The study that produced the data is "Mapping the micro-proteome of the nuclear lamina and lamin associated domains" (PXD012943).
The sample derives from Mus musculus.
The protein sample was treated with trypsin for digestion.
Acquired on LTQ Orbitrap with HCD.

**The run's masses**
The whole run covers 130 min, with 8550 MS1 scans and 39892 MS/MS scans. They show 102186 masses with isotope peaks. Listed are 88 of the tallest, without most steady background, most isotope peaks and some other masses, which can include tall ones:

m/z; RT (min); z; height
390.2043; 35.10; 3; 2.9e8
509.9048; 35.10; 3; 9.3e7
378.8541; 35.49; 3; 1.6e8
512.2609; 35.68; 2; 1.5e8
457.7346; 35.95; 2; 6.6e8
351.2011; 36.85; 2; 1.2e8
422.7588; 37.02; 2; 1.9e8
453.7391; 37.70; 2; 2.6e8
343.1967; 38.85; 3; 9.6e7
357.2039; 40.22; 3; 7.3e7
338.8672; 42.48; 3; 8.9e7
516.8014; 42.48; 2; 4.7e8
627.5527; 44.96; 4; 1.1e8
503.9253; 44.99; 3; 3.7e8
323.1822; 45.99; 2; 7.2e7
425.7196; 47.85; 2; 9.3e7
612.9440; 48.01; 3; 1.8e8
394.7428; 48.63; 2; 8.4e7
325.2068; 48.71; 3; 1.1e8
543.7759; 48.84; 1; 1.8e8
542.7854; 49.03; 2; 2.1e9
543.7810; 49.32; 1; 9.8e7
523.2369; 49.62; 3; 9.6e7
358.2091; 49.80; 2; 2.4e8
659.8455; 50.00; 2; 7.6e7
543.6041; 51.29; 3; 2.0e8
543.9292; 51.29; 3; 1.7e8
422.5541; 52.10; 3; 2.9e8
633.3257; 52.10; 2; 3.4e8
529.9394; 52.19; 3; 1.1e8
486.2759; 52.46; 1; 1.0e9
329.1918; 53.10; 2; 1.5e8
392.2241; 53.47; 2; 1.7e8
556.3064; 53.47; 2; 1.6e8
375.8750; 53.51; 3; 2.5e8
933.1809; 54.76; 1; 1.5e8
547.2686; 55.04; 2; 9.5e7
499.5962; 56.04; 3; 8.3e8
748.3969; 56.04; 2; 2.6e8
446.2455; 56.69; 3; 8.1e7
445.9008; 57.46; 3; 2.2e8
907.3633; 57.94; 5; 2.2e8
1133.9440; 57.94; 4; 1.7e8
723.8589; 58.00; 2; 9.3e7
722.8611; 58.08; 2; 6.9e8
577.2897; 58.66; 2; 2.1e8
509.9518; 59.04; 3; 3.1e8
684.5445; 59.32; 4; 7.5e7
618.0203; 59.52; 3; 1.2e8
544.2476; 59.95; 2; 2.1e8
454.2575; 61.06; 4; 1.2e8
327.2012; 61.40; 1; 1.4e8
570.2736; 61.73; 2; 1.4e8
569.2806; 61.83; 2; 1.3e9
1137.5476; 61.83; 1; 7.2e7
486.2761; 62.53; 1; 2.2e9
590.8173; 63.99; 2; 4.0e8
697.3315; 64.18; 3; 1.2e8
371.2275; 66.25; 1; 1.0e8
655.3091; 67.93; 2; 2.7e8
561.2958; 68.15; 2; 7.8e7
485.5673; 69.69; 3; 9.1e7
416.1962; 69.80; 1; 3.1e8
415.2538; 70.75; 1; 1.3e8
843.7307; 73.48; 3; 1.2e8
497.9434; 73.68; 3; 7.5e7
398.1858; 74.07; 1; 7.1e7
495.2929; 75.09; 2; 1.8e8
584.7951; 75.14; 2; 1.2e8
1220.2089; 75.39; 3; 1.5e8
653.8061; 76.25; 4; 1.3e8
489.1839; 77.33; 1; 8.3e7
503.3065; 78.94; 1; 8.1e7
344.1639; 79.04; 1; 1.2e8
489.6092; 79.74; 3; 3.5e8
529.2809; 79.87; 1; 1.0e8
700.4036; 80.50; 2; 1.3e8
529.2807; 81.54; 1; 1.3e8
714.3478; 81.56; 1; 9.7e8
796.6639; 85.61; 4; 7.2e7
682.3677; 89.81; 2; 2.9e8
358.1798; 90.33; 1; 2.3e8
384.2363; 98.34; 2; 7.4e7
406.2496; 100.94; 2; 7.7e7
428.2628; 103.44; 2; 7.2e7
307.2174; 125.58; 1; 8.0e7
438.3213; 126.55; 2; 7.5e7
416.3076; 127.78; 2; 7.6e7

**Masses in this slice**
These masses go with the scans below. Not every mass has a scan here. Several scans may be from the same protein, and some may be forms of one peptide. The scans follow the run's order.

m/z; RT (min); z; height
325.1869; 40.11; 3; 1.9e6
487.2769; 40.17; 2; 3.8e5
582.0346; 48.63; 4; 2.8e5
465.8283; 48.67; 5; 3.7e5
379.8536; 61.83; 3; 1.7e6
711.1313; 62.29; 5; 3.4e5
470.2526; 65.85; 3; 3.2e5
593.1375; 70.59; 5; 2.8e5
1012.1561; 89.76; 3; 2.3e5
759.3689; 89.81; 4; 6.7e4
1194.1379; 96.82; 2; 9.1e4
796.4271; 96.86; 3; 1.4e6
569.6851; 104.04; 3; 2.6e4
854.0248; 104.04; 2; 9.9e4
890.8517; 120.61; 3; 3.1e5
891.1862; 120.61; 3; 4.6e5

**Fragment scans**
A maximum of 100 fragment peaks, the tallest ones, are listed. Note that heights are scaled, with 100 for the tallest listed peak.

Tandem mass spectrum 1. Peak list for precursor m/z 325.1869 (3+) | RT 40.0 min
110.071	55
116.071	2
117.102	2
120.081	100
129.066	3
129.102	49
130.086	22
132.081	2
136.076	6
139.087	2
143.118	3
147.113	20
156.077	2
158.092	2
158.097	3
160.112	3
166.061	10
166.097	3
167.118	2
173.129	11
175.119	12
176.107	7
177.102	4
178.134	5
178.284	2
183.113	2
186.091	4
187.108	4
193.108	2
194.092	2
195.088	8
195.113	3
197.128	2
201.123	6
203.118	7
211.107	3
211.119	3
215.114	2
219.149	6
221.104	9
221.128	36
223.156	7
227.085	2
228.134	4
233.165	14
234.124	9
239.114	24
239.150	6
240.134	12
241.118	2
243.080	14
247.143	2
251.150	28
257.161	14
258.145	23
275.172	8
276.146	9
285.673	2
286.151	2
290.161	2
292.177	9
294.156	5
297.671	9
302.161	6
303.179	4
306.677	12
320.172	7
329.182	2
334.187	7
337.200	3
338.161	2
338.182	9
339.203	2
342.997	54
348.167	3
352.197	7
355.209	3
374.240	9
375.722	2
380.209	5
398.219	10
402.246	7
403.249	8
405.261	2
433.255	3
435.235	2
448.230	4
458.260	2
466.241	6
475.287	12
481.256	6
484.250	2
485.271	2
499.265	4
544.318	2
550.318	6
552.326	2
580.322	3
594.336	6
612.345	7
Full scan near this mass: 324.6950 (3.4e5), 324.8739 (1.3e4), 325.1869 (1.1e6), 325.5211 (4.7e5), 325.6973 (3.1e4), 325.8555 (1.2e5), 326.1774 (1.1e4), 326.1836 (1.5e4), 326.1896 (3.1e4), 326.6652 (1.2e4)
Peptide: TFLHTVQK
Certainty: 0.98
From: Inner centromere protein (Incenp, Q9WU62)
Peaks accounted for: [(110.071, "imm. H"), (120.081, "imm. F"), (129.102, "y1-H2O"), (130.086, "y1-NH3"), (147.113, "y1"), (221.128, "a2"), (257.161, "y2-H2O"), (258.145, "y2-NH3"), (275.172, "y2"), (297.671, "y5-H2O^2"), (306.677, "y5^2"), (320.172, "internal HTV-H2O"), (329.182, "internal TVQ"), (334.187, "internal LHT-H2O"), (338.182, "internal HTV"), (352.197, "internal LHT"), (374.240, "y3"), (398.219, "internal FLH"), (458.260, "y4-NH3"), (466.241, "internal HTVQ"), (475.287, "y4"), (481.256, "b4-H2O"), (499.265, "b4"), (594.336, "y5-H2O"), (612.345, "y5")]

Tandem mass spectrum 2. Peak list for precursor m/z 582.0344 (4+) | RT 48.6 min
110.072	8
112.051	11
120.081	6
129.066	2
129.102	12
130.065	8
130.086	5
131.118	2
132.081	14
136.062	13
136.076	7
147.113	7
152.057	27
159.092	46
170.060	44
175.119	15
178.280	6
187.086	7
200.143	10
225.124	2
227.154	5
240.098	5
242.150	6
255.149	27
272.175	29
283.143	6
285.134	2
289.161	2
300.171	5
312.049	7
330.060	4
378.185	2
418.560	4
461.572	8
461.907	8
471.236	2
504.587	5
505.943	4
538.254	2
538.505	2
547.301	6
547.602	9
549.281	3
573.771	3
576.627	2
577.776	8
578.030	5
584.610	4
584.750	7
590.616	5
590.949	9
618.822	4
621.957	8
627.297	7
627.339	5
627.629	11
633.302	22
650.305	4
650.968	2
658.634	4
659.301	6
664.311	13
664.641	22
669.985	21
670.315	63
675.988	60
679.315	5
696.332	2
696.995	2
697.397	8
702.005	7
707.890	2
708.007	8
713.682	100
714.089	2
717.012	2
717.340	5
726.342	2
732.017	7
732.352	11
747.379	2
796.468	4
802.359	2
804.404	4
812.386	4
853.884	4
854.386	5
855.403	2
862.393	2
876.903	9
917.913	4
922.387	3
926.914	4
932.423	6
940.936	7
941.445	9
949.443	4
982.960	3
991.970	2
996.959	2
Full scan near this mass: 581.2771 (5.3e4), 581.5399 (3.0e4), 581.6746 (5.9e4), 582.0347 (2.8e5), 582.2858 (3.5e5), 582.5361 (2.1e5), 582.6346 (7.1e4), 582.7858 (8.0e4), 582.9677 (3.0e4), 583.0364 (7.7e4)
Peptide: WLQQEEEERRHQEMLQR
Certainty: 0.99
From: Inner centromere protein (Incenp, Q9WU62)
Peaks accounted for: [(110.072, "imm. H"), (159.092, "imm. W"), (175.119, "y1"), (242.150, "internal LQ"), (272.175, "a2"), (300.171, "b2"), (418.560, "y9^3"), (461.572, "y10^3"), (461.907, "y10^3 M+1"), (471.236, "y7^2"), (504.587, "y11^3"), (547.301, "y4"), (547.602, "y12^3"), (549.281, "y8^2"), (577.776, "parent-NH3^4"), (578.030, "parent-NH3^4 M+1"), (590.616, "y13^3"), (590.949, "y13^3 M+1"), (618.822, "y9-NH3^2"), (627.339, "y9^2"), (633.302, "y14^3"), (675.988, "y15^3"), (713.682, "y16^3"), (747.379, "y11-H2O^2"), (804.404, "y6"), (812.386, "y12-NH3^2"), (876.903, "y13-NH3^2"), (940.936, "y14-NH3^2"), (941.445, "y14-NH3^2 M+1"), (949.443, "y14^2")]

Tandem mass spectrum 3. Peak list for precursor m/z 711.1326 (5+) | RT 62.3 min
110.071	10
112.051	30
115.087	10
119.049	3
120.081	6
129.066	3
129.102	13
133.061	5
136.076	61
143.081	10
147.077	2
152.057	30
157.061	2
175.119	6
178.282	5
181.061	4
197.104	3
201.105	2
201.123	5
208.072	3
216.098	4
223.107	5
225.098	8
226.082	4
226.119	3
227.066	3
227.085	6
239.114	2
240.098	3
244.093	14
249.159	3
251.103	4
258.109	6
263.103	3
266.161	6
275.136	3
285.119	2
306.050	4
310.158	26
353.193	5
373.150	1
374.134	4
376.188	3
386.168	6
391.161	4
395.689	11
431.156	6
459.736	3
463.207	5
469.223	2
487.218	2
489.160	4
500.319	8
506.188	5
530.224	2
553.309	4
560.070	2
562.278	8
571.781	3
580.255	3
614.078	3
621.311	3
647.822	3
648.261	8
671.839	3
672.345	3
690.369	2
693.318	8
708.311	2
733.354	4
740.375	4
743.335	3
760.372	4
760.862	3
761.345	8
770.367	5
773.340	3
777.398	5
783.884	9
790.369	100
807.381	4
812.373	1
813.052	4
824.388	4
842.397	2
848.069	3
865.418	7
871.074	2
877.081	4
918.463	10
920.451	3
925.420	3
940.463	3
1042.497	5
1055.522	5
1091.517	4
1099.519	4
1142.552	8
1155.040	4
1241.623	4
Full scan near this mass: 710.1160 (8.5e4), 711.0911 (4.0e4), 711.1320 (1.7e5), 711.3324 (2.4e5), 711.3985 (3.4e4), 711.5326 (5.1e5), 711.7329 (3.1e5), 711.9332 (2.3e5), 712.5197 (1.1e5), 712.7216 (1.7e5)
Peptide: AADQFDLYSSQQNK[Biotin]YSHTVSHKPMVC[Carbamidomethyl]QR
Certainty: 0.90
From: UPF0461 protein C5orf24 homolog (Q80X32)
Peaks accounted for: [(110.071, "imm. H"), (115.087, "a2"), (120.081, "imm. F"), (136.076, "imm. Y"), (143.081, "b2"), (175.119, "y1"), (197.104, "internal SH-CO"), (201.123, "internal TV"), (216.098, "internal SQ"), (223.107, "internal YS-CO"), (225.098, "internal SH"), (239.114, "internal HT"), (240.098, "b3-H2O"), (244.093, "internal DQ"), (251.103, "internal YS"), (258.109, "b3"), (263.103, "internal FD"), (266.161, "internal HK"), (353.193, "internal SHK"), (376.188, "internal FDL"), (386.168, "b4"), (391.161, "internal DQF"), (395.689, "y6^2"), (459.736, "y7^2"), (463.207, "y3"), (469.223, "internal NK[Biotin]"), (506.188, "internal DQFD"), (562.278, "y4"), (571.781, "y9^2"), (621.311, "y10^2"), (648.261, "b6"), (671.839, "y11^2"), (672.345, "y11^2 M+1"), (693.318, "y5"), (733.354, "y16^3"), (740.375, "y12^2"), (743.335, "b7-H2O"), (761.345, "b7"), (773.340, "y6-NH3"), (783.884, "y13^2"), (790.369, "y6"), (865.418, "y14^2"), (918.463, "y7"), (1042.497, "y15^2"), (1055.522, "y8"), (1099.519, "y16^2"), (1142.552, "y9"), (1155.040, "y17-NH3^2"), (1241.623, "y10")]

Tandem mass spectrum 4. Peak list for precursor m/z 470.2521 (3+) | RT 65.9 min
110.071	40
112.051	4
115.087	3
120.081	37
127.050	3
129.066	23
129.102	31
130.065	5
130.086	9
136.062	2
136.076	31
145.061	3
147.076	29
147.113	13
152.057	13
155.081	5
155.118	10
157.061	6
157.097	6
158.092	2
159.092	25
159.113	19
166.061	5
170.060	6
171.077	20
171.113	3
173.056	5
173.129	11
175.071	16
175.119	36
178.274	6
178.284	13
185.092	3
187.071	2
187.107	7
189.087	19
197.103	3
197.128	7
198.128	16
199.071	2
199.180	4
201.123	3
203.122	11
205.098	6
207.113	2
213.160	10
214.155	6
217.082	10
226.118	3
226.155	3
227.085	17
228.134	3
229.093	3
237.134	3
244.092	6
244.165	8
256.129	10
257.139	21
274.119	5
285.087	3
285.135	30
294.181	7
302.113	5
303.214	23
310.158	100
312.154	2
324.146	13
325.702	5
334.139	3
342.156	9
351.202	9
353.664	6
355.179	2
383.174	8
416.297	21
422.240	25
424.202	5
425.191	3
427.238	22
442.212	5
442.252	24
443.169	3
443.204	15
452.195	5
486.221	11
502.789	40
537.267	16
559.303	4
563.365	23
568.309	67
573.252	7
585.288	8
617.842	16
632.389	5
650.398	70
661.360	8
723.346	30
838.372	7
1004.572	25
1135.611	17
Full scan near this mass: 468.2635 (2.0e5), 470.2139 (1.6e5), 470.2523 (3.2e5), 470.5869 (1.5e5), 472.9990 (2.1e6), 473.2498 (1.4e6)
Peptide: SSVMK[Biotin]SFIKR
Certainty: 0.90
From: Inner centromere protein (Incenp, Q9WU62)
Peaks accounted for: [(120.081, "imm. F"), (147.076, "a2"), (157.061, "b2-H2O"), (158.092, "y1-NH3"), (175.071, "b2"), (175.119, "y1"), (256.129, "b3-H2O"), (303.214, "y2"), (325.702, "y5^2"), (416.297, "y3"), (502.789, "y6^2"), (559.303, "y7-H2O^2"), (563.365, "y4"), (568.309, "y7^2"), (573.252, "internal MK[Biotin]S"), (585.288, "internal VMK[Biotin]"), (617.842, "y8^2"), (632.389, "y5-H2O"), (650.398, "y5"), (661.360, "y9^2"), (1004.572, "y6"), (1135.611, "y7")]

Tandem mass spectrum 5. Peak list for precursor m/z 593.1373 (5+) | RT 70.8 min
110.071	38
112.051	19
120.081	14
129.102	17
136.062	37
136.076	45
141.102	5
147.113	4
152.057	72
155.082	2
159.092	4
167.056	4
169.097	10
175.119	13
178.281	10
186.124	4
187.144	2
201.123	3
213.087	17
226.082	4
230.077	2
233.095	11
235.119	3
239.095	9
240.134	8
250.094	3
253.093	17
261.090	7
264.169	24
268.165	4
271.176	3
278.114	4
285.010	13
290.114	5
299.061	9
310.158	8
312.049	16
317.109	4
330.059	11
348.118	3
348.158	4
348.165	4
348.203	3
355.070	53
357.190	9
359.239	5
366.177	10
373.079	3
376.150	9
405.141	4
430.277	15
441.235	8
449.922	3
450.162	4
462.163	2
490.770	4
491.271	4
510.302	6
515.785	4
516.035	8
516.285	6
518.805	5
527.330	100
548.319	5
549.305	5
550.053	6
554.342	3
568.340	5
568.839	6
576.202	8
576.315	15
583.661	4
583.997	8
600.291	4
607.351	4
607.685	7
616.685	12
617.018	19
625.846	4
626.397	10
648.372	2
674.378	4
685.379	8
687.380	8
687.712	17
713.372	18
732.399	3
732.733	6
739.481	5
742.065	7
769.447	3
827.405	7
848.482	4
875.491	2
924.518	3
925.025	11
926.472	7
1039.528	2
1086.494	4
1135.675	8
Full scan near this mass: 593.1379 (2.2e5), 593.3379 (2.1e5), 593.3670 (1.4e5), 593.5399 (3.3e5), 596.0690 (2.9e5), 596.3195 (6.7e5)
Peptide: HDLPLHPAVVKPHLGHVPDYLVPAALR
Certainty: 0.99
From: Probable ATP-dependent RNA helicase DDX56 (Ddx56, Q9D0R4)
Peaks accounted for: [(110.071, "imm. H"), (136.076, "imm. Y"), (175.119, "y1"), (240.134, "internal PAA"), (253.093, "b2"), (264.169, "y5^2"), (268.165, "internal PAV"), (271.176, "y2-NH3"), (348.165, "b3-H2O"), (348.203, "internal PLH"), (357.190, "b6^2"), (359.239, "y3"), (366.177, "b3"), (376.150, "internal PDY"), (430.277, "y4"), (441.235, "b8^2"), (490.770, "b9^2"), (491.271, "b9^2 M+1"), (510.302, "y5-NH3"), (527.330, "y5"), (548.319, "a5"), (549.305, "y10-NH3^2"), (576.315, "b5"), (583.661, "b16^3"), (583.997, "b16^3 M+1"), (607.351, "y11^2"), (616.685, "b17^3"), (617.018, "b17^3 M+1"), (626.397, "y6"), (685.379, "a6"), (687.380, "b19^3"), (687.712, "b19^3 M+1"), (713.372, "b6"), (739.481, "y7"), (924.518, "b17^2")]

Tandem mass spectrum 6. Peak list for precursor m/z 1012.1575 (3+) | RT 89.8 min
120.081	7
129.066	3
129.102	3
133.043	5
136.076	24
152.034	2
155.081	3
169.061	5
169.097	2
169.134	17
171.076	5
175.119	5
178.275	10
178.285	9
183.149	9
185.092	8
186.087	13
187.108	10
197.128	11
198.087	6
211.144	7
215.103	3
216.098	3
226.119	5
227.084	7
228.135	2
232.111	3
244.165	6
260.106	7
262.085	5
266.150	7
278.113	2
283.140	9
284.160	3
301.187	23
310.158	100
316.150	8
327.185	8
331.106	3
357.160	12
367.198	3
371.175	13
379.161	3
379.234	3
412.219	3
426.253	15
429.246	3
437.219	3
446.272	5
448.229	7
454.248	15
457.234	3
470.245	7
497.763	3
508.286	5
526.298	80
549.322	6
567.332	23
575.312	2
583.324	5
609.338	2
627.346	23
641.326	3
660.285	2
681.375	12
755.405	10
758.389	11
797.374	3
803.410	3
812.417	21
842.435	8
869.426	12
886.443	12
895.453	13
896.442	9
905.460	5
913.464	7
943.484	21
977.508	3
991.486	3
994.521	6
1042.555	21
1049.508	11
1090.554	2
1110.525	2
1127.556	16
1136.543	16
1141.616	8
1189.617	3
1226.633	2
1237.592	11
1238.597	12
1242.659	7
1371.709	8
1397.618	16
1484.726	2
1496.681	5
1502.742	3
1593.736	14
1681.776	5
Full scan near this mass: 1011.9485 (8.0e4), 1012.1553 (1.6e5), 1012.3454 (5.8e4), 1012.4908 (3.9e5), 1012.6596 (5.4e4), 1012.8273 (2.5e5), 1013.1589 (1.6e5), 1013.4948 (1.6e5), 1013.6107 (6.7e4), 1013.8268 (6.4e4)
Peptide: K[Biotin]VLNMTVDVQSPVC[Carbamidomethyl]TSYQMTPQGPK
Certainty: 0.90
From: Inner centromere protein (Incenp, Q9WU62)
Peaks accounted for: [(129.102, "y1-H2O"), (133.043, "imm. C(cam)"), (136.076, "imm. Y"), (155.081, "internal GP"), (169.134, "internal PV-CO"), (185.092, "internal SP"), (186.087, "internal QG"), (187.108, "internal VD-CO"), (197.128, "internal PV"), (198.087, "internal QS-H2O"), (215.103, "internal VD"), (216.098, "internal QS"), (226.119, "internal PQ"), (228.135, "internal LN"), (232.111, "internal VC[Carbamidomethyl]-CO"), (244.165, "y2"), (260.106, "internal VC[Carbamidomethyl]"), (262.085, "internal C[Carbamidomethyl]T"), (283.140, "internal PQG"), (284.160, "y3-NH3"), (301.187, "y3"), (316.150, "internal TVD"), (327.185, "a1"), (357.160, "internal PVC[Carbamidomethyl]"), (379.161, "internal SYQ"), (412.219, "y4-NH3"), (426.253, "a2"), (429.246, "y4"), (437.219, "b2-NH3"), (448.229, "b6-H2O^2"), (454.248, "b2"), (457.234, "b6^2"), (497.763, "b7-H2O^2"), (526.298, "y5"), (549.322, "b3-H2O"), (567.332, "b3"), (609.338, "y6-H2O"), (627.346, "y6"), (681.375, "b4"), (758.389, "y7"), (797.374, "y14^2"), (812.417, "b5"), (869.426, "y8-NH3"), (886.443, "y8"), (895.453, "b6-H2O"), (896.442, "b6-NH3"), (913.464, "b6"), (994.521, "b7-H2O"), (1049.508, "y9"), (1110.525, "b8-NH3"), (1127.556, "b8"), (1136.543, "y10"), (1226.633, "b9"), (1237.592, "y11"), (1238.597, "y11 M+1"), (1397.618, "y12"), (1496.681, "y13"), (1593.736, "y14")]

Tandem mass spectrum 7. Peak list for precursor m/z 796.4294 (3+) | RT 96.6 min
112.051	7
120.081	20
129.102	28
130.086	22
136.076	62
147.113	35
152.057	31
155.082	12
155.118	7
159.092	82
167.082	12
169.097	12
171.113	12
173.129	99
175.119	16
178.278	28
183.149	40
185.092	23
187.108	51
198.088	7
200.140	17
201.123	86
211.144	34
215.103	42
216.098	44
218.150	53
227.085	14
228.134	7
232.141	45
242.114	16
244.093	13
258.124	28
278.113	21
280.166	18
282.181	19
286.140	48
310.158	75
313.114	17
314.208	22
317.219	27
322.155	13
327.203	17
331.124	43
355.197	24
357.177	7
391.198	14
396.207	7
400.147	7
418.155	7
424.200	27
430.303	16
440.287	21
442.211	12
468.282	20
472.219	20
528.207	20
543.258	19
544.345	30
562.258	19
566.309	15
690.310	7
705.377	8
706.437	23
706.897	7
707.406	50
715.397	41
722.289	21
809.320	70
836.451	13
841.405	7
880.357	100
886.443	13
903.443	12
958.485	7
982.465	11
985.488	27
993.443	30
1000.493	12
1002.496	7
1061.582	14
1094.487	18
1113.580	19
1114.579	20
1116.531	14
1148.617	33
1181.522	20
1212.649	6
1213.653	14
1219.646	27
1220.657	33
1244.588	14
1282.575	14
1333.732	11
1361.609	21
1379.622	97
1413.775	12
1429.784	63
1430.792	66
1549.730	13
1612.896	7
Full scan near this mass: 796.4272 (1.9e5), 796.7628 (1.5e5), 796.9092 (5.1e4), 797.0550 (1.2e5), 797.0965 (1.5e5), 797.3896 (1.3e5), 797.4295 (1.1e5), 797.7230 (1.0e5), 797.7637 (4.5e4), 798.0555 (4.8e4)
Peptide: SLISQDSQVPLASK[Biotin]YNLVAK
Certainty: 0.90
From: Inner centromere protein (Incenp, Q9WU62)
Peaks accounted for: [(129.102, "y1-H2O"), (130.086, "y1-NH3"), (136.076, "imm. Y"), (147.113, "y1"), (173.129, "a2"), (200.140, "y2-H2O"), (201.123, "b2"), (218.150, "y2"), (282.181, "internal PLA"), (313.114, "internal SQD-H2O"), (314.208, "b3"), (317.219, "y3"), (327.203, "internal NLV"), (331.124, "internal SQD"), (391.198, "internal YNL"), (418.155, "internal SQDS"), (430.303, "y4"), (544.345, "y5"), (707.406, "y6"), (715.397, "y11^2"), (841.405, "b8-H2O"), (886.443, "internal PLASK[Biotin]Y"), (958.485, "b9"), (1061.582, "y7"), (1148.617, "y8"), (1219.646, "y9"), (1220.657, "y9 M+1"), (1429.784, "y11"), (1430.792, "y11 M+1")]

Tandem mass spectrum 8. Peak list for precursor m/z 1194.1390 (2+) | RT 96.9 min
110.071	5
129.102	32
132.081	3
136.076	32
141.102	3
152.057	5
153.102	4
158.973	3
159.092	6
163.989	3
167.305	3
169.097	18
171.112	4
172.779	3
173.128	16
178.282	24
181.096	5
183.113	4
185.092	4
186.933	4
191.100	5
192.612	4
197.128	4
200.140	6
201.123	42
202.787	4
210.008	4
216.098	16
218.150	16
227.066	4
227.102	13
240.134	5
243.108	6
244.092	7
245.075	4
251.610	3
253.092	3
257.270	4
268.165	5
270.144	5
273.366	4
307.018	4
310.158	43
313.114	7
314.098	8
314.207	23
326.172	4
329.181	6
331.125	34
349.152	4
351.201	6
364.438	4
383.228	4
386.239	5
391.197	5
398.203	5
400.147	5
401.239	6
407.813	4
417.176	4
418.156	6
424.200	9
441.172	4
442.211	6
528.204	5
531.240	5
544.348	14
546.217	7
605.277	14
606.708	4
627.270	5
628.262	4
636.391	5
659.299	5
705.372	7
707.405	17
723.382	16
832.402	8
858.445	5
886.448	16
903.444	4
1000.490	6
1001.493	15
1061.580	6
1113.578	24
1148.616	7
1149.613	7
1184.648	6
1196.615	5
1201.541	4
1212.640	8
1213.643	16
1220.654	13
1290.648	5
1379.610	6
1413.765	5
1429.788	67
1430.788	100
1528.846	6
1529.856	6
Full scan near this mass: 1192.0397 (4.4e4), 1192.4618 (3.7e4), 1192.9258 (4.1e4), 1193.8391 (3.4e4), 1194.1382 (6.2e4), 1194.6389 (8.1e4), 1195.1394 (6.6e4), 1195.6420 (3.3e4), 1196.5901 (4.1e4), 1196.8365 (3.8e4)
The same neutral mass as scan 7, in a different charge state and at about the same time. The peaks in common include that scan's b2, b3, y2, y5, y6, y7, y8 and y11.
Peptide: SLISQDSQVPLASK[Biotin]YNLVAK
Certainty: 0.90
From: Inner centromere protein (Incenp, Q9WU62)
Peaks accounted for: [(129.102, "y1-H2O"), (136.076, "imm. Y"), (173.128, "a2"), (183.113, "b2-H2O"), (200.140, "y2-H2O"), (201.123, "b2"), (218.150, "y2"), (313.114, "internal SQD-H2O"), (314.207, "b3"), (329.181, "internal ISQ"), (331.125, "internal SQD"), (383.228, "b4-H2O"), (391.197, "internal YNL"), (401.239, "b4"), (418.156, "internal SQDS"), (544.348, "y5"), (605.277, "internal SK[Biotin]Y"), (707.405, "y6"), (723.382, "internal PLASK[Biotin]"), (886.448, "internal PLASK[Biotin]Y"), (1061.580, "y7"), (1148.616, "y8"), (1149.613, "y8 M+1"), (1429.788, "y11"), (1430.788, "y11 M+1"), (1528.846, "y12"), (1529.856, "y12 M+1")]

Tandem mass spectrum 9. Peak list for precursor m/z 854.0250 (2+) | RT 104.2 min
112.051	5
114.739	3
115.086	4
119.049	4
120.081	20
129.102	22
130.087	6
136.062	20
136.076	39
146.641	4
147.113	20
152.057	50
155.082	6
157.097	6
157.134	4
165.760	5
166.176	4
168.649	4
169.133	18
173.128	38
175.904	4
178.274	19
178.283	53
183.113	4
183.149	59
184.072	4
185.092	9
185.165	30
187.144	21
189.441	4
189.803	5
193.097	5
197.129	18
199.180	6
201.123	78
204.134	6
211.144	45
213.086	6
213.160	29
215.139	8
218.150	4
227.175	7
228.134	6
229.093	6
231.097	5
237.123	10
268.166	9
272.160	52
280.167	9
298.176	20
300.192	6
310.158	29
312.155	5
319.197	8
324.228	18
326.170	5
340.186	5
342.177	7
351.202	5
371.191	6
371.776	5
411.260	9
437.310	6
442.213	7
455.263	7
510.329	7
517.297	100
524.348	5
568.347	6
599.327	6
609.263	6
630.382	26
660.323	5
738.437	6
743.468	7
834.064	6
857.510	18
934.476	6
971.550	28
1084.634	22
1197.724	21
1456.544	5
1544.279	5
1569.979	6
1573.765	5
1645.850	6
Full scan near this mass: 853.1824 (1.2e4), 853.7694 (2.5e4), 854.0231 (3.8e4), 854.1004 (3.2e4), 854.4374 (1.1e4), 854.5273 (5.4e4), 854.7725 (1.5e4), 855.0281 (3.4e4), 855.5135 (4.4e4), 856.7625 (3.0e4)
Peptide: VLSPILLNNILPTTAK
Certainty: 0.99
From: Inner centromere protein (Incenp, Q9WU62)
Peaks accounted for: [(129.102, "y1-H2O"), (130.087, "y1-NH3"), (147.113, "y1"), (185.165, "a2"), (201.123, "y2-NH3"), (213.160, "b2"), (218.150, "y2"), (280.167, "internal LSP-H2O"), (298.176, "internal LSP"), (300.192, "b3"), (319.197, "y3"), (324.228, "internal PIL"), (342.177, "internal LNN"), (371.191, "internal PTTA"), (411.260, "internal LSPI"), (437.310, "internal PILL"), (455.263, "internal LLNN"), (510.329, "b5"), (517.297, "y5"), (630.382, "y6"), (743.468, "y7"), (857.510, "y8"), (971.550, "y9"), (1084.634, "y10"), (1197.724, "y11")]

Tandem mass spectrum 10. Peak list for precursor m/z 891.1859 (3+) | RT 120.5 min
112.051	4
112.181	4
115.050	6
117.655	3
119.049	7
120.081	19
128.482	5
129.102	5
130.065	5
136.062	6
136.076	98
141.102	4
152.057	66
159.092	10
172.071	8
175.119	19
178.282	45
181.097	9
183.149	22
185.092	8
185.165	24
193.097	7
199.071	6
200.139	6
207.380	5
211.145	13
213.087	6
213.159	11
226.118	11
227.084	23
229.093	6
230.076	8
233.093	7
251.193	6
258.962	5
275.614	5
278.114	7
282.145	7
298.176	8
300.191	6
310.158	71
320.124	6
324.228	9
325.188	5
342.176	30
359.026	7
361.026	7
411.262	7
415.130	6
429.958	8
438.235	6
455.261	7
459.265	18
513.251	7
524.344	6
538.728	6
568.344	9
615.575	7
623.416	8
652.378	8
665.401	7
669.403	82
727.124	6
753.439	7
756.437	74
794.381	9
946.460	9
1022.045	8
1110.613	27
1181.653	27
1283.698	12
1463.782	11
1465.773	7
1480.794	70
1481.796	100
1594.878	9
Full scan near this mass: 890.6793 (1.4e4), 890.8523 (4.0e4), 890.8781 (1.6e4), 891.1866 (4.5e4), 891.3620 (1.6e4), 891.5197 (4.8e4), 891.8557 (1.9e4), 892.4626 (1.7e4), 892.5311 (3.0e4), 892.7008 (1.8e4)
Peptide: VLSPILLNNILPTTAK[Biotin]SPLGNIR as its M+1 isotope
Certainty: 0.40
Runners-up: none of these (0.60)
From: Inner centromere protein (Incenp, Q9WU62), if the peptide is right
Peaks accounted for: [(175.119, "y1"), (185.165, "a2"), (213.159, "b2"), (298.176, "internal LSP"), (300.191, "b3"), (324.228, "internal PIL"), (342.176, "internal LNN"), (411.262, "internal LSPI"), (455.261, "internal LLNN"), (459.265, "y4"), (513.251, "internal AK[Biotin]S"), (623.416, "b6"), (652.378, "y6-NH3"), (665.401, "internal PILLNN"), (669.403, "y6"), (756.437, "y7"), (1110.613, "y8"), (1181.653, "y9"), (1463.782, "y12-NH3"), (1480.794, "y12"), (1481.796, "y12 M+1")]

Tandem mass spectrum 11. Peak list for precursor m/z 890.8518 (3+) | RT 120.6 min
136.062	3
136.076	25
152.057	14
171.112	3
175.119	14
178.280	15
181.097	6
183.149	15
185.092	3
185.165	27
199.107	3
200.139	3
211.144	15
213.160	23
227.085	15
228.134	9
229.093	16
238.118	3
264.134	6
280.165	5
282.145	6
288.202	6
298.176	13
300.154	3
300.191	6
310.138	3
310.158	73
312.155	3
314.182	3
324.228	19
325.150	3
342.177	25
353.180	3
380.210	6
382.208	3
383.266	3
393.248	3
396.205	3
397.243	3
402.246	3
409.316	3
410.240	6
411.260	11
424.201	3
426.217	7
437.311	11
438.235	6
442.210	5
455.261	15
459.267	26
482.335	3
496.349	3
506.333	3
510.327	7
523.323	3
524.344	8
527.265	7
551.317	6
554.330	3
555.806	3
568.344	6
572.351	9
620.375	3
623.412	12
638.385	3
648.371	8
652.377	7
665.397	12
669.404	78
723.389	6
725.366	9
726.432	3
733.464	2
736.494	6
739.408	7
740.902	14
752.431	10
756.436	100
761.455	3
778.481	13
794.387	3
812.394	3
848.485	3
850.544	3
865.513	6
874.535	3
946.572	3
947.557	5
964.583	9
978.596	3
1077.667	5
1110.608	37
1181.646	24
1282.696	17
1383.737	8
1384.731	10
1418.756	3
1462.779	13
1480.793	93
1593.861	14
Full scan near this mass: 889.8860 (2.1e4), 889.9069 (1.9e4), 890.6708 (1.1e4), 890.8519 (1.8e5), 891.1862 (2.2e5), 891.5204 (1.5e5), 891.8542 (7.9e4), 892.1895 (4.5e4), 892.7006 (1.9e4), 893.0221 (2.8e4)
Against scan 9, the neutral mass is about 963.50 Da heavier. Recurring here: scan 9's b2, b3 and b5. Shifted by that mass: scan 9's y1 to 1110.608 (y8 here), y2 to 1181.646 (y9 here), y3 to 1282.696 (y10 here), y5 to 1480.793 (y12 here).
Peptide: VLSPILLNNILPTTAK[Biotin]SPLGNIR
Certainty: 0.90
From: Inner centromere protein (Incenp, Q9WU62)
Peaks accounted for: [(171.112, "internal LG"), (175.119, "y1"), (181.097, "internal PT-H2O"), (183.149, "internal PI-CO"), (185.092, "internal SP"), (185.165, "a2"), (199.107, "internal PT"), (200.139, "internal LN-CO"), (211.144, "internal PI"), (213.160, "b2"), (228.134, "internal LN"), (229.093, "internal NN"), (280.165, "internal LSP-H2O"), (282.145, "internal PTT-H2O"), (288.202, "y2"), (298.176, "internal LSP"), (300.154, "internal PTT"), (300.191, "b3"), (324.228, "internal PIL"), (342.177, "internal LNN"), (382.208, "internal PLGN"), (397.243, "b4"), (402.246, "y3"), (411.260, "internal LSPI"), (424.201, "internal K[Biotin]S-H2O"), (426.217, "internal AK[Biotin]"), (437.311, "internal PILL"), (442.210, "internal K[Biotin]S"), (455.261, "internal LLNN"), (459.267, "y4"), (482.335, "a5"), (510.327, "b5"), (527.265, "internal TAK[Biotin]"), (555.806, "y8^2"), (572.351, "y5"), (623.412, "b6"), (652.377, "y6-NH3"), (665.397, "internal PILLNN"), (669.404, "y6"), (725.366, "internal PTTAK[Biotin]"), (736.494, "b7"), (739.408, "y7-NH3"), (740.902, "y12^2"), (756.436, "y7"), (812.394, "internal PTTAK[Biotin]S"), (850.544, "b8"), (946.572, "b9-H2O"), (947.557, "b9-NH3"), (964.583, "b9"), (1077.667, "b10"), (1110.608, "y8"), (1181.646, "y9"), (1282.696, "y10"), (1383.737, "y11"), (1384.731, "y11 M+1"), (1462.779, "y12-H2O"), (1480.793, "y12")]

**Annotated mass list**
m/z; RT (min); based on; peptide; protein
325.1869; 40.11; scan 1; TFLHTVQK; Incenp
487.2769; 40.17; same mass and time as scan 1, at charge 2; TFLHTVQK; Incenp
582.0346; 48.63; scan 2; WLQQEEEERRHQEMLQR; Incenp
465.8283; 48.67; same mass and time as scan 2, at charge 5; WLQQEEEERRHQEMLQR; Incenp
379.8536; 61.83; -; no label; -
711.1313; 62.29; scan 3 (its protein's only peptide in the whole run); AADQFDLYSSQQNK[Biotin]YSHTVSHKPMVC[Carbamidomethyl]QR; UPF0461 protein C5orf24 homolog (Q80X32) (rests on one peptide)
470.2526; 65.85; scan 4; SSVMK[Biotin]SFIKR; Incenp
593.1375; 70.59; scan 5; HDLPLHPAVVKPHLGHVPDYLVPAALR; Ddx56
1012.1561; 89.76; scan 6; K[Biotin]VLNMTVDVQSPVC[Carbamidomethyl]TSYQMTPQGPK; Incenp
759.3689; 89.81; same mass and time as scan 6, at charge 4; K[Biotin]VLNMTVDVQSPVC[Carbamidomethyl]TSYQMTPQGPK; Incenp
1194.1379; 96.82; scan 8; SLISQDSQVPLASK[Biotin]YNLVAK; Incenp
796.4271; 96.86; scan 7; SLISQDSQVPLASK[Biotin]YNLVAK; Incenp
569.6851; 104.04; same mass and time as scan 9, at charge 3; VLSPILLNNILPTTAK; Incenp
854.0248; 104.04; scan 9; VLSPILLNNILPTTAK; Incenp
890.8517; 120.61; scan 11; VLSPILLNNILPTTAK[Biotin]SPLGNIR; Incenp
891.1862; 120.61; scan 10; VLSPILLNNILPTTAK[Biotin]SPLGNIR as its M+1 isotope (only a guess); Incenp, if the peptide is right

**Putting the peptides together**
- Scans 1, 2, 4, 6, 7, 8, 9 and 11: 7 peptides of Inner centromere protein (Incenp, Q9WU62). These scans cover residues 257-279, 284-303, 468-475, 488-497, 624-640 and 756-780 of its 880 residues. Scan 10 may belong here too.